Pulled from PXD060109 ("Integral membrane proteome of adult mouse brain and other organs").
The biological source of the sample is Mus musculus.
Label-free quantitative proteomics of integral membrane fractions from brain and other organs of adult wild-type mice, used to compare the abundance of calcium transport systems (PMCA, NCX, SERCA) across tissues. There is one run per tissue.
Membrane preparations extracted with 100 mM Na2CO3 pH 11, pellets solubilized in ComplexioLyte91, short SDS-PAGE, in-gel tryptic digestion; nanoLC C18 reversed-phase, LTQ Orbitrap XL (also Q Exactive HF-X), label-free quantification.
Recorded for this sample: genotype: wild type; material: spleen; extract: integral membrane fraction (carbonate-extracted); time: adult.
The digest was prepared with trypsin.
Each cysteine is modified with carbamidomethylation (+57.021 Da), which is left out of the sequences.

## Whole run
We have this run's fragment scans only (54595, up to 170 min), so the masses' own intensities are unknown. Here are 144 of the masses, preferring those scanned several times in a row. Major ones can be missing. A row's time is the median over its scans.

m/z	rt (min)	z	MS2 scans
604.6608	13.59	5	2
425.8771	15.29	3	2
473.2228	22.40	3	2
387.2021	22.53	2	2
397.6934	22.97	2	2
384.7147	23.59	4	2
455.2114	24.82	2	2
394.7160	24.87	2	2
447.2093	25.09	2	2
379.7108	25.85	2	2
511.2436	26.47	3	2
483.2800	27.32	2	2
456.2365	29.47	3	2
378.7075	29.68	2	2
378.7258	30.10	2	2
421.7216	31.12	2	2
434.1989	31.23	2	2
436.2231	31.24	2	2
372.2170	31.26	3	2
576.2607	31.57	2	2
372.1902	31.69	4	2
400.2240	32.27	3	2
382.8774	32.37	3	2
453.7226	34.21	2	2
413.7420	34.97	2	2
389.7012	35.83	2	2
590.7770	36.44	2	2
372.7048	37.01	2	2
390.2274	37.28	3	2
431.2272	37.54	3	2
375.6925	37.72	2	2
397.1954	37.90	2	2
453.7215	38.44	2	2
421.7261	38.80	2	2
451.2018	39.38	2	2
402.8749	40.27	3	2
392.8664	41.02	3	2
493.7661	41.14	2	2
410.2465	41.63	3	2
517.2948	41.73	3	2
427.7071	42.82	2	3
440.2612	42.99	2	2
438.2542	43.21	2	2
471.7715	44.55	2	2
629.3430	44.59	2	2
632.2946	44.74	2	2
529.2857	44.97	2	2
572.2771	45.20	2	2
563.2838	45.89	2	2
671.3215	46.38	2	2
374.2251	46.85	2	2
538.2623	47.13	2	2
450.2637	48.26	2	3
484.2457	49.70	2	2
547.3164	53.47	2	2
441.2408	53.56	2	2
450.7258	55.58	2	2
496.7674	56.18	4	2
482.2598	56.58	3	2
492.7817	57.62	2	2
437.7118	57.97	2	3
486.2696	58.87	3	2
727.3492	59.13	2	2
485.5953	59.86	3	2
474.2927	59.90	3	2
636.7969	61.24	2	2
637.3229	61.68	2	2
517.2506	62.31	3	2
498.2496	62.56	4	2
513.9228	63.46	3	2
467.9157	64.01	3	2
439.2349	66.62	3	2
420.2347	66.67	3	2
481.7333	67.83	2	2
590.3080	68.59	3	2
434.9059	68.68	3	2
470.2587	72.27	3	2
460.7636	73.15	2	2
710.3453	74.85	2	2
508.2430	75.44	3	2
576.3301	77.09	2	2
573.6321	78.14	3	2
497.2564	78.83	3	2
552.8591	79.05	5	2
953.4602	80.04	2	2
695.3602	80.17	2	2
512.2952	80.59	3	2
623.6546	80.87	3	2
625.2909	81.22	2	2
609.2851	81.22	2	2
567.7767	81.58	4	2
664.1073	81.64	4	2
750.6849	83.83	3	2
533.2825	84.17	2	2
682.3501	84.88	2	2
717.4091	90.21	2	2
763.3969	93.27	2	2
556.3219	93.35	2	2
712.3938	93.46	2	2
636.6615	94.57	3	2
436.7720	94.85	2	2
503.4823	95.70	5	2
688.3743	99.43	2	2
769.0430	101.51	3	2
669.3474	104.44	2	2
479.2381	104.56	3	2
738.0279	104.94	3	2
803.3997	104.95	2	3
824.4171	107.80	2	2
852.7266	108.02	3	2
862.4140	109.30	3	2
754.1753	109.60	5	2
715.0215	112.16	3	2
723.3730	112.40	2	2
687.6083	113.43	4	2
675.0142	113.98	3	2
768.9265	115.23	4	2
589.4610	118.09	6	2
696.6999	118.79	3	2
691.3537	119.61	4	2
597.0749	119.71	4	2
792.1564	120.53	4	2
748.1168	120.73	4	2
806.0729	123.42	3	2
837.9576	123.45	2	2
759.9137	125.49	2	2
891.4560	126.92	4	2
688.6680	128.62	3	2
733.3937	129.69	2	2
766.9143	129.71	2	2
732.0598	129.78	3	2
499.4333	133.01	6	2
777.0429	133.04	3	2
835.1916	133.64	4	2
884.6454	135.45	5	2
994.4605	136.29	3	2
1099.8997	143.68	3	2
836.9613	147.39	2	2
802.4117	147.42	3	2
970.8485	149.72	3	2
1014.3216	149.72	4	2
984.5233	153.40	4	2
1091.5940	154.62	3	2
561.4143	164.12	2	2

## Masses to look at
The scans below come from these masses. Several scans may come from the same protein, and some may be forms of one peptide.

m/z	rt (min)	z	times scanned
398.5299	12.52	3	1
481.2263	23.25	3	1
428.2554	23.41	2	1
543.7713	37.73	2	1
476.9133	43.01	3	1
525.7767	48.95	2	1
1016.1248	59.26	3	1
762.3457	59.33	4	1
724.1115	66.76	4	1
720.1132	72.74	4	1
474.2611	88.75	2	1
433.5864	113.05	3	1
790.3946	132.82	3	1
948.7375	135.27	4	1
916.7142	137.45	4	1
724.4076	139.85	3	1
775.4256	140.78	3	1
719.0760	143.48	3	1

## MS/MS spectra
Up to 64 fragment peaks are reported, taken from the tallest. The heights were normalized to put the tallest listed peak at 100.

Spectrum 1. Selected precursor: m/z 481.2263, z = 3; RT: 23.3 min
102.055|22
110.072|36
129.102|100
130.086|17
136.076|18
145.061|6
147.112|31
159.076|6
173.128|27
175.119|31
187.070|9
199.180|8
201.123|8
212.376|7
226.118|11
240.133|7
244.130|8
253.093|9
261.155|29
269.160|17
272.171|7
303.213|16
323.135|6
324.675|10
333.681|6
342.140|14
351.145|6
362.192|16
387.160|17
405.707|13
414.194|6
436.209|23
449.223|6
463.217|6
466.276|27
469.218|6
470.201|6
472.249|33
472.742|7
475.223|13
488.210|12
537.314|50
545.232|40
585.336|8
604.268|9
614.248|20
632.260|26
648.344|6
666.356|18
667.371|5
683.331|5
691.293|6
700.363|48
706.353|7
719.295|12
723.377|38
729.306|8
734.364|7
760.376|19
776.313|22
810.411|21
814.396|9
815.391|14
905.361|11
Top hit: (fo)-RSDTGSSGEAYKR (0.70) / RS(fo)DTGSSGEAYKR (0.15)
The peaks do not settle the modification site.
Protein: Presenilin-associated rhomboid-like protein, mitochondrial (Parl, Q5XJY4)
Peak assignments (best match):
immonium E	102.055
immonium Y	136.076
GS internal	145.061
TG internal	159.076
y1+	175.119
GE internal	187.070
y4++	269.160
y2+	303.213
y5-H2O++	324.675
y5++	333.681
b7-H2O++	351.145
y6++	362.192
b3+	387.160
y7++	405.707
y8++	449.223
y3+	466.276
y9-NH3++	469.218
b4-H2O+	470.201
precursor-H2O+++	475.223
b4+	488.210
y4+	537.314
b5+	545.232
a6+	604.268
b6-H2O+	614.248
b6+	632.260
y5-H2O+	648.344
y5+	666.356
y6-NH3+	706.353
b7+	719.295
y6+	723.377
b8+	776.313
y7+	810.411
b9+	905.361

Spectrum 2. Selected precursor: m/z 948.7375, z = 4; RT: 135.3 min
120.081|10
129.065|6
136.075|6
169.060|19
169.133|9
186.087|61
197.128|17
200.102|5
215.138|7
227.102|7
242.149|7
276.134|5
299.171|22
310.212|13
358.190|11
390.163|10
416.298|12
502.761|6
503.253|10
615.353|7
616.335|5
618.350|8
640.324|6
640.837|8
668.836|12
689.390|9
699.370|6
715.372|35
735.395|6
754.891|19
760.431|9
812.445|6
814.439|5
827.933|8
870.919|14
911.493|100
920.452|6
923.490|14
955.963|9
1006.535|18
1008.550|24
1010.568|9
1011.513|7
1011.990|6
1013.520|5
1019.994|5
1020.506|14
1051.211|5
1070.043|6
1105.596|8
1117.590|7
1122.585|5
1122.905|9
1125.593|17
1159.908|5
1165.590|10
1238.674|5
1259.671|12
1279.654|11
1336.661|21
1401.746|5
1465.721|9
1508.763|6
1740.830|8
Top hit: GQIQSQSQRPVFLNAVQAVFQEGPCVYAASDLRK (0.99)
Protein: Glutathione hydrolase 5 proenzyme (Ggt5, Q9Z2A9)
Peak assignments:
immonium F	120.081
immonium Y	136.075
b2-NH3+	169.060
b2+	186.087
b3+	299.171
y3+	416.298
y5+	618.350
y11++	640.324
y12++	668.836
y6+	689.390
b13++	735.395
y7+	760.431
b15++	827.933
y15++	870.919
y16++	920.452
y8+	923.490
y17++	955.963
b9+	1013.520
y18++	1019.994
y30+++	1122.585
y11+	1279.654
y12+	1336.661
y13+	1465.721
y15+	1740.830
Probable co-eluting peptide: LTLPEYLPPHAVIYIDVPVPEVQSR, 3+, precursor 949.19. Ions: b2+ 215.138, y6+ 715.372, y7+ 814.439, y8+ 911.493, y10+ 1125.593, y11+ 1238.674

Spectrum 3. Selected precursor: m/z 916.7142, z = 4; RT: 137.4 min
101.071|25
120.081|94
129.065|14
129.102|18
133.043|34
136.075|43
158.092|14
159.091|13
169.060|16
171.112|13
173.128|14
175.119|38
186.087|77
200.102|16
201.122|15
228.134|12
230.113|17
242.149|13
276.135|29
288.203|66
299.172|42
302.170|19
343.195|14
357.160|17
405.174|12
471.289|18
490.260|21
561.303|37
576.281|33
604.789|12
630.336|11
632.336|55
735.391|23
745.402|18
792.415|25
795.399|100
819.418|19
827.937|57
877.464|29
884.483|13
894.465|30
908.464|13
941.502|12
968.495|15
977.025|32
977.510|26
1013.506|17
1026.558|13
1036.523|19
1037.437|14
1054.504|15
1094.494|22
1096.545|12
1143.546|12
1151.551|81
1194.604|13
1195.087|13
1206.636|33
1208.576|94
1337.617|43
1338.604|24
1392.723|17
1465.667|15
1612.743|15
Against scan 2, the neutral mass is about 128.09 Da lighter. The peaks in common include that scan's b2+, b3+, b9+, b13++ and b15++. Moved by the same mass: that scan's y3+ to 288.203 (y2+ here), y5+ to 490.260 (y4+ here), y6+ to 561.303 (y5+ here), y7+ to 632.336 (y6+ here), y8+ to 795.399 (y7+ here).
Top hit: GQIQSQSQRPVFLNAVQAVFQEGPCVYAASDLR (0.99)
Protein: Glutathione hydrolase 5 proenzyme (Ggt5, Q9Z2A9)
Peak assignments:
immonium Q	101.071
immonium F	120.081
immonium C(cam)	133.043
immonium Y	136.075
a2+	158.092
b2-NH3+	169.060
AV internal	171.112
y1+	175.119
b2+	186.087
QA internal	200.102
LN internal	228.134
AAS internal	230.113
QI internal	242.149
FQ internal	276.135
y2+	288.203
b3+	299.172
PCV internal	357.160
FQE internal	405.174
y4+	490.260
y5+	561.303
y10++	576.281
y11++	604.789
y6+	632.336
b13++	735.391
b14++	792.415
y7+	795.399
b15-NH3++	819.418
b15++	827.937
b16++	877.464
y8+	894.465
b17++	941.502
b18-NH3++	968.495
b18++	977.025
b9+	1013.506
b19++	1026.558
y9+	1054.504
y10+	1151.551
y11+	1208.576
y12+	1337.617
y13+	1465.667
y14+	1612.743

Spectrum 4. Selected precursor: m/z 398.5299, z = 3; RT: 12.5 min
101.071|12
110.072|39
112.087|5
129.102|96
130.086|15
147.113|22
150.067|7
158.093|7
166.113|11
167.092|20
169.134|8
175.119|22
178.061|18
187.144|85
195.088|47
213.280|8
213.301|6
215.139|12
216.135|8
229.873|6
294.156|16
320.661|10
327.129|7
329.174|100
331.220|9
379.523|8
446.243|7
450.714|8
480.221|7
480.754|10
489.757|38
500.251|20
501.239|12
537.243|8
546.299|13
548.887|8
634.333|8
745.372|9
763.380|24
Top hit: GHVQDPNDRR (0.99)
Protein: N-alpha-acetyltransferase 25, NatB auxiliary subunit (Naa25, Q8BWZ3)
Peak assignments:
immonium Q	101.071
immonium H	110.072
immonium R-NH3	112.087
y1-NH3+	158.093
y2++	166.113
a2+	167.092
y1+	175.119
b2+	195.088
b3+	294.156
y5-NH3++	320.661
DPN internal	327.129
y5++	329.174
y2+	331.220
y9+++	379.523
y3+	446.243
y7++	450.714
HVQD internal	480.221
y8++	500.251
b5+	537.243

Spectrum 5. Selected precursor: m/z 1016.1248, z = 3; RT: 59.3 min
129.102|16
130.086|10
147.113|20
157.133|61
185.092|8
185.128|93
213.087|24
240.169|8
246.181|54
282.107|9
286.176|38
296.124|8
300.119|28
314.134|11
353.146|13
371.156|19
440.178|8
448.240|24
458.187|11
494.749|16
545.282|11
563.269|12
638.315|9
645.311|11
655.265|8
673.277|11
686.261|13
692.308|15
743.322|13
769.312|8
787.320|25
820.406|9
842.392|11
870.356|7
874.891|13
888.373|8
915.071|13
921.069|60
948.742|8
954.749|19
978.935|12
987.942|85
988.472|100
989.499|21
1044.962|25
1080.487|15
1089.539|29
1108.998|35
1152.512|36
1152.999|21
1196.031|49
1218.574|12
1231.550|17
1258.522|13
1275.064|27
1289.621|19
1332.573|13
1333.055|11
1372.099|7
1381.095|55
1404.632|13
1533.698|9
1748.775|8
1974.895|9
Top hit: ALTPDSASSGANPESQEDAETPAKEDSDVK (0.99)
Protein: Pleckstrin homology domain-containing family O member 2 (Plekho2, Q8K124)
Peak assignments:
y1-H2O+	129.102
y1-NH3+	130.086
y1+	147.113
a2+	157.133
PD-CO internal	185.092
b2+	185.128
PD internal	213.087
y2+	246.181
PDS-H2O internal	282.107
b3+	286.176
TPD-H2O internal	296.124
PDS internal	300.119
TPD internal	314.134
PDSA internal	371.156
y4+	448.240
PDSAS internal	458.187
y9++	494.749
y10++	545.282
y5+	563.269
b7-H2O+	638.315
y12++	645.311
PESQED internal	686.261
y6+	692.308
y7+	820.406
y16++	874.891
y27+++	921.069
y28+++	954.749
y18-H2O++	978.935
y18++	987.942
y19++	1044.962
y20++	1080.487
y10+	1089.539
y21++	1108.998
y22++	1152.512
y23++	1196.031
y11+	1218.574
y24++	1231.550
y25++	1275.064
y12+	1289.621
y26++	1332.573
y27-H2O++	1372.099
y27++	1381.095
y13+	1404.632
y14+	1533.698
y16+	1748.775
y18+	1974.895

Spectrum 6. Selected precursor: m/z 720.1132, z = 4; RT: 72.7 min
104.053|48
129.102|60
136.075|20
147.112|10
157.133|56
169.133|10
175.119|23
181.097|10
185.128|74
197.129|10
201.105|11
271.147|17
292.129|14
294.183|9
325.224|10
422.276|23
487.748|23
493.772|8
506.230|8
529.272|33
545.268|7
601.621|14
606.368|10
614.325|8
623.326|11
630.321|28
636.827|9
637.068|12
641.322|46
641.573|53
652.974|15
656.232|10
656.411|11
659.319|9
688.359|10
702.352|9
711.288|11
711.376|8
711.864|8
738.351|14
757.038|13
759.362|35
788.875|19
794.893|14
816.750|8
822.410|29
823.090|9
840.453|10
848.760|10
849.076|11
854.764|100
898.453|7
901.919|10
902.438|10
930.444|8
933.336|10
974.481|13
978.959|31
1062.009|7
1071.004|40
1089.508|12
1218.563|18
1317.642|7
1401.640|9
Top hit: ALMPPVKPSPGPETSAVEDSKETPAGER (0.99)
Protein: Pleckstrin homology domain-containing family O member 2 (Plekho2, Q8K124)
Peak assignments:
immonium M	104.053
a2+	157.133
PV-CO internal	169.133
y1+	175.119
y3++	181.097
b2+	185.128
PV internal	197.129
PPV internal	294.183
PVK internal	325.224
PPVK internal	422.276
y9++	487.748
y5+	529.272
y10++	545.268
y17+++	601.621
y6+	630.321
y25++++	641.322
y25++++ M+1	641.573
y19+++	652.974
y12++	659.319
y27++++	702.352
y14++	738.351
y22+++	757.038
y7+	759.362
y15++	788.875
y24+++	822.410
y25+++	854.764
y26+++	898.453
y17++	901.919
y18++	930.444
y9+	974.481
y19++	978.959
y21-H2O++	1062.009
y21++	1071.004
y10+	1089.508
y11+	1218.563
y12+	1317.642

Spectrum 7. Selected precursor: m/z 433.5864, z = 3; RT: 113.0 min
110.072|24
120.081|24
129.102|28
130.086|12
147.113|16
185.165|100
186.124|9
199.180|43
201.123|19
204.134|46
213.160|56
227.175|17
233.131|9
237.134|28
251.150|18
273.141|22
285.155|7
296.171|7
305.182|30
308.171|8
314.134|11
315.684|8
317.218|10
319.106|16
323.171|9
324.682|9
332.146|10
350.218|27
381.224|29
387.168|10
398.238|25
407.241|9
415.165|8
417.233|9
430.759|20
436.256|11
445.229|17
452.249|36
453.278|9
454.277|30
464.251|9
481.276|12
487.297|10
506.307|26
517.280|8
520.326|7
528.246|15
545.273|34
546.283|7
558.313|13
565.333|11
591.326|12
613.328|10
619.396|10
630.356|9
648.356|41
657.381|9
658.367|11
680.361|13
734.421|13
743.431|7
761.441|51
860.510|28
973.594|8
Top hit: VHLVGIDIFTGK (0.99)
Protein: Eukaryotic translation initiation factor 5A-1 (Eif5a, P63242) (or a close relative)
Peak assignments:
immonium H	110.072
immonium F	120.081
y1-H2O+	129.102
y1-NH3+	130.086
y1+	147.113
y2-H2O+	186.124
y2+	204.134
b2+	237.134
y3+	305.182
b3+	350.218
HLVG internal	407.241
y4+	452.249
b5+	506.307
y5+	565.333
b6+	619.396
y6+	680.361
b7+	734.421
Probable co-eluting peptide: LLGNM(ox)IVIVLGHHLGK, 4+, precursor 433.26. Ions: b2+ 227.175, y3+ 317.218, b4+ 398.238, y4+ 454.277, b5+ 545.273, y6+ 648.356, y7+ 761.441, y8+ 860.510, y9+ 973.594

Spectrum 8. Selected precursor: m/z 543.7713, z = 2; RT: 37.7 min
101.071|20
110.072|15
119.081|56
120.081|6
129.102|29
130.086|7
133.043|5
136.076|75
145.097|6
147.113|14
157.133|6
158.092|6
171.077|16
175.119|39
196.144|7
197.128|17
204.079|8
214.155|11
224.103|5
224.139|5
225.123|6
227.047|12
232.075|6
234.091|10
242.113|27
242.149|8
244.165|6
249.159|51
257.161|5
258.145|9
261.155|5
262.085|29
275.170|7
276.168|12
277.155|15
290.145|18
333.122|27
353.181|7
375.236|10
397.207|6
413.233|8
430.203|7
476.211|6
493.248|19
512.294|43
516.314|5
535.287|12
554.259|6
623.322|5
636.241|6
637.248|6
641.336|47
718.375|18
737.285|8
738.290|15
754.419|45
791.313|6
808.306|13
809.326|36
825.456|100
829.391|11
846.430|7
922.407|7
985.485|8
Top hit: TCALEHVTR (0.99)
Protein: Pleckstrin homology domain-containing family O member 2 (Plekho2, Q8K124)
Peak assignments:
immonium H	110.072
immonium C(cam)	133.043
y1-NH3+	158.092
y1+	175.119
a2+	234.091
b2+	262.085
y2+	276.168
b3+	333.122
y3+	375.236
y7++	413.233
y8++	493.248
y4+	512.294
y5-H2O+	623.322
y5+	641.336
y6+	754.419
y7+	825.456
y8+	985.485

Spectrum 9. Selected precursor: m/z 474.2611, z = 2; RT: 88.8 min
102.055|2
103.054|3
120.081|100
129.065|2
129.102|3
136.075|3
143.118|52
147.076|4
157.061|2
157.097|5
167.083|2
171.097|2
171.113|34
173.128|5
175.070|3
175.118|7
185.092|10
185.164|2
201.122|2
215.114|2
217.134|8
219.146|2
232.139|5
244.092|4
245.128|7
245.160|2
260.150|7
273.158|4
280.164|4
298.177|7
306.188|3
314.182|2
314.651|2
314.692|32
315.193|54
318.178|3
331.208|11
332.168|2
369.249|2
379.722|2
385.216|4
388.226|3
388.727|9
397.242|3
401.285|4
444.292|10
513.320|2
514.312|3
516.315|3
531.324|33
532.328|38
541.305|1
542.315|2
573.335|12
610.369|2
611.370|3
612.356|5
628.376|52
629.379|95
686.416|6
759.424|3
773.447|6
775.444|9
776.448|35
Top hit: SSSLGDLLR (0.90)
Protein: Pleckstrin homology domain-containing family O member 2 (Plekho2, Q8K124)
Peak assignments:
a2+	147.076
b2-H2O+	157.061
b2+	175.070
y1+	175.118
b3-H2O+	244.092
y3+	401.285
y4+	516.315
y5+	573.335
y6+	686.416
y7+	773.447

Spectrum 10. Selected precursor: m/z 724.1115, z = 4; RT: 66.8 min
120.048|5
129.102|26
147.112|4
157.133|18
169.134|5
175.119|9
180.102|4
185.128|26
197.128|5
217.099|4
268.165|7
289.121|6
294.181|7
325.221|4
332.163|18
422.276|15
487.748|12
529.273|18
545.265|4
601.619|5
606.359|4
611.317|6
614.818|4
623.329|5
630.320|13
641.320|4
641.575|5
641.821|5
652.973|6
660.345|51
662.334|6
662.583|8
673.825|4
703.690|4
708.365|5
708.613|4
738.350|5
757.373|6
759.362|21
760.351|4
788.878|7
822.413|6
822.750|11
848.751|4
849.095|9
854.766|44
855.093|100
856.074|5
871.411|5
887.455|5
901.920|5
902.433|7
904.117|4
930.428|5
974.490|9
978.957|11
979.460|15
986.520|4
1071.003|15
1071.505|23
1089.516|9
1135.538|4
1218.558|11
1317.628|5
Compared with scan 6, this peptide measures about 15.99 Da heavier. Recurring here: scan 6's y17+++, y18++, y19++, y19+++, y21++, y24+++, y25+++ and y25++++.
Top hit: ALM(ox)PPVKPSPGPETSAVEDSKETPAGER (0.99)
Protein: Pleckstrin homology domain-containing family O member 2 (Plekho2, Q8K124)
Peak assignments:
a2+	157.133
PV-CO internal	169.134
y1+	175.119
b2+	185.128
PV internal	197.128
b3-CH4SO+	268.165
PPV internal	294.181
PVK internal	325.221
b3+	332.163
PPVK internal	422.276
y9++	487.748
y5+	529.273
y10++	545.265
y17+++	601.619
PPVKPS internal	606.359
y6+	630.320
y25++++	641.320
y25++++ M+1	641.575
y25++++ M+2	641.821
y19+++	652.973
y14++	738.350
y7+	759.362
y15++	788.878
y24+++	822.413
y24+++ M+1	822.750
y25+++	854.766
y25+++ M+1	855.093
y8+	887.455
y17++	901.920
y18++	930.428
y9+	974.490
y19++	978.957
y19++ M+1	979.460
y21++	1071.003
y10-H2O+	1071.505
y10+	1089.516
y11+	1218.558
y12+	1317.628

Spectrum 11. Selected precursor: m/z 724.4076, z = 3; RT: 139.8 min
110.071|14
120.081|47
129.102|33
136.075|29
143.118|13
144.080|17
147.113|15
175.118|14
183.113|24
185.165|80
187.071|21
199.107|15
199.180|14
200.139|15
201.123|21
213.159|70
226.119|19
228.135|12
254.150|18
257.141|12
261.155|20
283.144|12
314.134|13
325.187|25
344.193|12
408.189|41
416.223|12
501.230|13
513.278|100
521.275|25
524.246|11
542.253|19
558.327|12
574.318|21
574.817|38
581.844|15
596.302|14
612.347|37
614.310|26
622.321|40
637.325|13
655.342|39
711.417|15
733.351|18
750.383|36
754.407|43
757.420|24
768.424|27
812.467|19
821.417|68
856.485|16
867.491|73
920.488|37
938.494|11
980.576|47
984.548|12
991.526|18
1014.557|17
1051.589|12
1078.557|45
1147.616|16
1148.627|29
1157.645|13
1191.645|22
Top hit: LVIGGAGGELIISAVAQTIM(ox)NK (0.99)
Protein: Glutathione hydrolase 5 proenzyme (Ggt5, Q9Z2A9)
Peak assignments:
y1-H2O+	129.102
y1+	147.113
IS-H2O internal	183.113
a2+	185.165
GE internal	187.071
IS internal	201.123
b2+	213.159
IGG internal	228.135
y2+	261.155
y3-CH4SO+	344.193
y3+	408.189
y4+	521.275
y5-CH4SO+	558.327
y5+	622.321
y6-NH3+	733.351
y6+	750.383
b9+	754.407
y7-CH4SO+	757.420
y7+	821.417
y8-CH4SO+	856.485
b10+	867.491
y8+	920.488
b11+	980.576
y9+	991.526
y10-CH4SO+	1014.557
y10+	1078.557
y11+	1191.645

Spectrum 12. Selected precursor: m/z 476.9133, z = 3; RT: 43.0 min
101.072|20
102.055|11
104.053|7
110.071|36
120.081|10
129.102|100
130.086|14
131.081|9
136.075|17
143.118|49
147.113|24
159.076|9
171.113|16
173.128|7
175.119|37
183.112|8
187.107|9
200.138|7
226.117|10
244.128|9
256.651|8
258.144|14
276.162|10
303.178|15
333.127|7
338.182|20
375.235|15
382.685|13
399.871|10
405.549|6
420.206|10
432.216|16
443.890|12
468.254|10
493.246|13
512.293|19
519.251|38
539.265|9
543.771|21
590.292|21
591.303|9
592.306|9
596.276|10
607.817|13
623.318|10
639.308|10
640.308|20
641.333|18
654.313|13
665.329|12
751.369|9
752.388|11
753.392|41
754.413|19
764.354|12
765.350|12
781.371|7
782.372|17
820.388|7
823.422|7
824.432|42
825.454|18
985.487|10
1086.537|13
Against scan 8, the neutral mass is about 342.19 Da heavier. Shared peaks include that scan's y2+, y3+, y4+, y5+, y6+, y7+, y8+ and y8++.
Top hit: VDKTCALEHVTR (0.99)
Protein: Pleckstrin homology domain-containing family O member 2 (Plekho2, Q8K124)
Peak assignments:
immonium E	102.055
immonium H	110.071
y1+	175.119
a2+	187.107
y4++	256.651
y2+	276.162
HVT internal	338.182
y3+	375.235
y10+++	405.549
y11+++	443.890
y8++	493.246
y4+	512.293
y9++	543.771
y10++	607.817
y5-H2O+	623.318
y5+	641.333
y11++	665.329
y6+	754.413
y7+	825.454
y8+	985.487
y9+	1086.537

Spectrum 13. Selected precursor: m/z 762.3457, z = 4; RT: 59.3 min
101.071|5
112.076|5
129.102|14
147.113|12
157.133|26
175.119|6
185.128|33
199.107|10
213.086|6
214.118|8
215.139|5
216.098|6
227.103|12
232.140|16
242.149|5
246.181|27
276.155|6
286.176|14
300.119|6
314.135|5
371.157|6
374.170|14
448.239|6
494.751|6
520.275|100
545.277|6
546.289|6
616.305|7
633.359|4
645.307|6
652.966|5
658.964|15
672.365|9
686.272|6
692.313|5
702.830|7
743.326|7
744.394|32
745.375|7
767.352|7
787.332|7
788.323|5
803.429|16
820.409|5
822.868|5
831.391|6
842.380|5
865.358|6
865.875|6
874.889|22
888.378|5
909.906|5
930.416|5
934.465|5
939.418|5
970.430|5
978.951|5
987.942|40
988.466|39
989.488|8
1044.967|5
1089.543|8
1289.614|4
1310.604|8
The same neutral mass as scan 5, in a different charge state and at about the same time. The peaks in common include that scan's y9++, y10+, y10++, y12+, y12++, y16++, y18++ and y19++.
Top hit: ALTPDSASSGANPESQEDAETPAKEDSDVK (0.99)
Protein: Pleckstrin homology domain-containing family O member 2 (Plekho2, Q8K124)
Peak assignments:
immonium Q	101.071
y1-H2O+	129.102
y1+	147.113
a2+	157.133
b2+	185.128
SGA internal	216.098
y2+	246.181
b3+	286.176
PDS internal	300.119
TPD internal	314.135
PDSA internal	371.157
y4+	448.239
y9++	494.751
y10++	545.277
y12++	645.307
y18+++	658.964
y6+	692.313
y13++	702.830
y14++	767.352
y7+	820.409
y15-NH3++	822.868
y15++	831.391
y16++	874.889
y17-H2O++	930.416
y17++	939.418
y18-H2O++	978.951
y18++	987.942
y19++	1044.967
y10+	1089.543
y12+	1289.614

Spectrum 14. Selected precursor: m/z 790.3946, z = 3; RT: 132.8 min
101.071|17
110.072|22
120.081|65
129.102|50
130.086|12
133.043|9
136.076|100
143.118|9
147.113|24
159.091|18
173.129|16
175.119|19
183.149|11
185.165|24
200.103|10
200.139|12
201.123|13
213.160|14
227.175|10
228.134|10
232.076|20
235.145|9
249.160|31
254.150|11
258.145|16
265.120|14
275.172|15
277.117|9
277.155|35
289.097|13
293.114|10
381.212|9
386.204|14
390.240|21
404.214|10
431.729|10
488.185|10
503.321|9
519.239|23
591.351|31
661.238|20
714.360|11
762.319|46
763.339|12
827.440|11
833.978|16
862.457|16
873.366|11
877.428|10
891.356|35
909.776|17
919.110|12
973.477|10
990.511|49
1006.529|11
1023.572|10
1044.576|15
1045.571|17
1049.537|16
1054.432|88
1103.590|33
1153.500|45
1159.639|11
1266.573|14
Top hit: YLLLCQAQLLVYENEDEQK (0.99)
Protein: Pleckstrin homology domain-containing family O member 2 (Plekho2, Q8K124)
Peak assignments:
immonium Q	101.071
y1-H2O+	129.102
y1-NH3+	130.086
immonium C(cam)	133.043
immonium Y	136.076
y1+	147.113
LV-CO internal	185.165
QA internal	200.103
LV internal	213.160
LL internal	227.175
a2+	249.160
y2-NH3+	258.145
YE-CO internal	265.120
y2+	275.172
b2+	277.155
CQ internal	289.097
YE internal	293.114
y3-H2O+	386.204
b3+	390.240
y3+	404.214
b4+	503.321
y4+	519.239
y6+	762.319
b7+	862.457
y7-H2O+	873.366
y7+	891.356
b8-NH3+	973.477
b8+	990.511
y8+	1054.432
b9+	1103.590
y9+	1153.500
y10+	1266.573

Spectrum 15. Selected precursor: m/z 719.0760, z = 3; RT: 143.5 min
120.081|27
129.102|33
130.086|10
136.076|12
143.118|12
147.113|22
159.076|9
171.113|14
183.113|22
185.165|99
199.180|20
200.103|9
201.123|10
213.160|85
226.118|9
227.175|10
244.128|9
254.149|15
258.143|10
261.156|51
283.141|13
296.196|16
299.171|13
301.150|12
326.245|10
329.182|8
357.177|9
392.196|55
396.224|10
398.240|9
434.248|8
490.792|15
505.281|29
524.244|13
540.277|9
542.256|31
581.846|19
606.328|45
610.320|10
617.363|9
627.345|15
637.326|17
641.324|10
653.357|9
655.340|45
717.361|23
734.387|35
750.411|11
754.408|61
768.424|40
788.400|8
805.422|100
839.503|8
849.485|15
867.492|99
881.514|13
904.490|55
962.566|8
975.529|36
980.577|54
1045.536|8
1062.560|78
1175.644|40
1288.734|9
Against scan 11, the neutral mass is about 15.99 Da lighter. Recurring here: scan 11's b2+, b9+, b10+, b11+, y1+ and y2+. Shifted by that mass: that scan's y3+ to 392.196, y4+ to 505.281, y5+ to 606.328, y6+ to 734.387, y7+ to 805.422.
Top hit: LVIGGAGGELIISAVAQTIMNK (0.99)
Protein: Glutathione hydrolase 5 proenzyme (Ggt5, Q9Z2A9)
Peak assignments:
y1-H2O+	129.102
y1-NH3+	130.086
IG-CO internal	143.118
y1+	147.113
SA internal	159.076
IG internal	171.113
IS-H2O internal	183.113
a2+	185.165
LI-CO internal	199.180
AQ internal	200.103
IS internal	201.123
b2+	213.160
LI internal	227.175
y2-NH3+	244.128
SAV internal	258.143
y2+	261.156
AQT-H2O internal	283.141
VAQ internal	299.171
AQT internal	301.150
b3+	326.245
SAVA internal	329.182
GGEL internal	357.177
y3+	392.196
y4+	505.281
y5+	606.328
y6-NH3+	717.361
y6+	734.387
b9+	754.408
y7-NH3+	788.400
y7+	805.422
a10+	839.503
b10-H2O+	849.485
b10+	867.492
y8+	904.490
b11-H2O+	962.566
y9+	975.529
b11+	980.577
y10-NH3+	1045.536
y10+	1062.560
y11+	1175.644
y12+	1288.734

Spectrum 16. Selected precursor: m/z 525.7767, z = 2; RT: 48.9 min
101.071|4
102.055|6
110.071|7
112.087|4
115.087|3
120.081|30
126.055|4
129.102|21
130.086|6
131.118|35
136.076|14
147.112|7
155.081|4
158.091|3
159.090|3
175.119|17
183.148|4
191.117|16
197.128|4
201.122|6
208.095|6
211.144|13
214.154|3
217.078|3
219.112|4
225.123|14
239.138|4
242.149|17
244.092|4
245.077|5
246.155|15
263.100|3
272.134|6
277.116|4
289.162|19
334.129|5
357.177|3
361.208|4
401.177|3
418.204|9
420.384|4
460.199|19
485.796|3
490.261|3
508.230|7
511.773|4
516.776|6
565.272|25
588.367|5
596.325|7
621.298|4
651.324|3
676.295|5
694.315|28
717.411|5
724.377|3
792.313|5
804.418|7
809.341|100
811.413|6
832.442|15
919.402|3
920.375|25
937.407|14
Top hit: AFDEVKVDK (0.99)
Protein: Pleckstrin homology domain-containing family O member 2 (Plekho2, Q8K124)
Peak assignments:
immonium E	102.055
immonium F	120.081
y1-H2O+	129.102
y1-NH3+	130.086
y1+	147.112
a2+	191.117
b2+	219.112
y3+	361.208
y8++	490.261
precursor-H2O++	516.776
y5+	588.367
y6+	717.411
y7+	832.442
Probable co-eluting peptide: LQDEFENR, 2+, precursor 525.75. Ions: y1+ 175.119, b2+ 242.149, y2+ 289.162, b3+ 357.177, y3+ 418.204, y4+ 565.272, y5+ 694.315, y6+ 809.341

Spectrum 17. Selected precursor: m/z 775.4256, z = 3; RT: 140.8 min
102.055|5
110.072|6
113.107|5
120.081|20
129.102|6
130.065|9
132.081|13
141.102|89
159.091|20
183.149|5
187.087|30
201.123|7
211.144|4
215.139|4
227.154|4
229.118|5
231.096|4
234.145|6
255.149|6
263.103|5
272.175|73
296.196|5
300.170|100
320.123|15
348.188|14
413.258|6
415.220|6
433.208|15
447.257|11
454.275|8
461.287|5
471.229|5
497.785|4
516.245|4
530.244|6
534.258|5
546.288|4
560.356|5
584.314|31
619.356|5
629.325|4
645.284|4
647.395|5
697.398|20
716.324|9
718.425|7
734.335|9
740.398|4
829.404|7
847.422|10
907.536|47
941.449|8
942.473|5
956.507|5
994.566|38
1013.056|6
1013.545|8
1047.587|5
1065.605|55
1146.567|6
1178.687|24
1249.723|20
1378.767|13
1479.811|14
Top hit: LWLGFDLTEAIASPILHVNSK (0.99)
Protein: Glutathione hydrolase 5 proenzyme (Ggt5, Q9Z2A9)
Peak assignments:
immonium E	102.055
immonium H	110.072
immonium F	120.081
y1-H2O+	129.102
immonium W	159.091
PI-CO internal	183.149
DL-CO internal	201.123
PI internal	211.144
LT internal	215.139
DL internal	229.118
TE internal	231.096
y2+	234.145
FD internal	263.103
a2+	272.175
b2+	300.170
GFD internal	320.123
y3+	348.188
b3+	413.258
LTEA internal	415.220
LGFD internal	433.208
y4+	447.257
y8++	454.275
PILH internal	461.287
y9++	497.785
PILHV internal	560.356
y5+	584.314
y6+	697.398
y8+	907.536
y18++	956.507
y9+	994.566
y19++	1013.056
y10-H2O+	1047.587
y10+	1065.605
b10+	1146.567
y11+	1178.687
y12+	1249.723
y13+	1378.767
y14+	1479.811

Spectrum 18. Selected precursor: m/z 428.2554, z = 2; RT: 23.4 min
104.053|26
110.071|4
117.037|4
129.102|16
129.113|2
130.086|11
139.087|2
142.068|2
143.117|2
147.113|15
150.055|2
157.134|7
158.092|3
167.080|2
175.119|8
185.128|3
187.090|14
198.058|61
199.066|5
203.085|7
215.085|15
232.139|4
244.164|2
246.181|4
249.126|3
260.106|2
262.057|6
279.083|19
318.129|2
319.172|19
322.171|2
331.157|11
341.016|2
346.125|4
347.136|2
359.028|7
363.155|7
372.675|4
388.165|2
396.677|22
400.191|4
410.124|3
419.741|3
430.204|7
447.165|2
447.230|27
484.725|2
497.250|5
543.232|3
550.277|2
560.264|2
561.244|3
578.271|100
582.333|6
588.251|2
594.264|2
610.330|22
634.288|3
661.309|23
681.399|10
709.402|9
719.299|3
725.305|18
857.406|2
Top hit: NREPLVK (0.90)
Protein: Presenilin-associated rhomboid-like protein, mitochondrial (Parl, Q5XJY4)
Peak assignments:
y1-H2O+	129.102
immonium R	129.113
y1-NH3+	130.086
y1+	147.113
y2+	246.181
b4++	249.126
b3+	400.191
precursor-NH3++	419.741
b4+	497.250
a5+	582.333
b5+	610.330
a6+	681.399
b6+	709.402
Probable co-eluting peptide: MM(ox)MQSGR, 2+, precursor 428.68. Ions: y1+ 175.119, y2+ 232.139, b2+ 279.083, y3+ 319.172, b3+ 410.124, y4+ 447.230, y5+ 578.271, y6+ 725.305

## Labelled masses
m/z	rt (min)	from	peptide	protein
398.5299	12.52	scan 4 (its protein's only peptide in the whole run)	GHVQDPNDRR	Naa25 (rests on one peptide)
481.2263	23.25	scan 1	(fo)-RSDTGSSGEAYKR (site uncertain)	Parl
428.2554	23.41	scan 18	NREPLVK	Parl
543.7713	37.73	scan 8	TCALEHVTR	Plekho2
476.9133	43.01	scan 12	VDKTCALEHVTR	Plekho2
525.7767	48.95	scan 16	AFDEVKVDK	Plekho2
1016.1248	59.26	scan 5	ALTPDSASSGANPESQEDAETPAKEDSDVK	Plekho2
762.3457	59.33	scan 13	ALTPDSASSGANPESQEDAETPAKEDSDVK	Plekho2
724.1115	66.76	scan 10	ALM(ox)PPVKPSPGPETSAVEDSKETPAGER	Plekho2
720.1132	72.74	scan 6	ALMPPVKPSPGPETSAVEDSKETPAGER	Plekho2
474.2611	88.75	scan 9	SSSLGDLLR	Plekho2
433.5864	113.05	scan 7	VHLVGIDIFTGK	Eif5a (or a close relative)
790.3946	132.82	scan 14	YLLLCQAQLLVYENEDEQK	Plekho2
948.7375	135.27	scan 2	GQIQSQSQRPVFLNAVQAVFQEGPCVYAASDLRK	Ggt5
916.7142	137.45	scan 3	GQIQSQSQRPVFLNAVQAVFQEGPCVYAASDLR	Ggt5
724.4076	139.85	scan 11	LVIGGAGGELIISAVAQTIM(ox)NK	Ggt5
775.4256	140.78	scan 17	LWLGFDLTEAIASPILHVNSK	Ggt5
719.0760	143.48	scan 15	LVIGGAGGELIISAVAQTIMNK	Ggt5

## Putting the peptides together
- Scans 1 and 18: 2 peptides of Presenilin-associated rhomboid-like protein, mitochondrial (Parl, Q5XJY4). These scans cover residues 62-74 and 354-360 of its 377 residues.
- Scans 2, 3, 11, 15 and 17: 4 peptides of Glutathione hydrolase 5 proenzyme (Ggt5, Q9Z2A9). These scans cover residues 470-512 and 533-566 of its 573 residues.
- Scans 5, 6, 8, 9, 10, 12, 13, 14 and 16: 7 peptides of Pleckstrin homology domain-containing family O member 2 (Plekho2, Q8K124). These scans cover residues 40-58, 126-143, 203-260 and 393-401 of its 495 residues.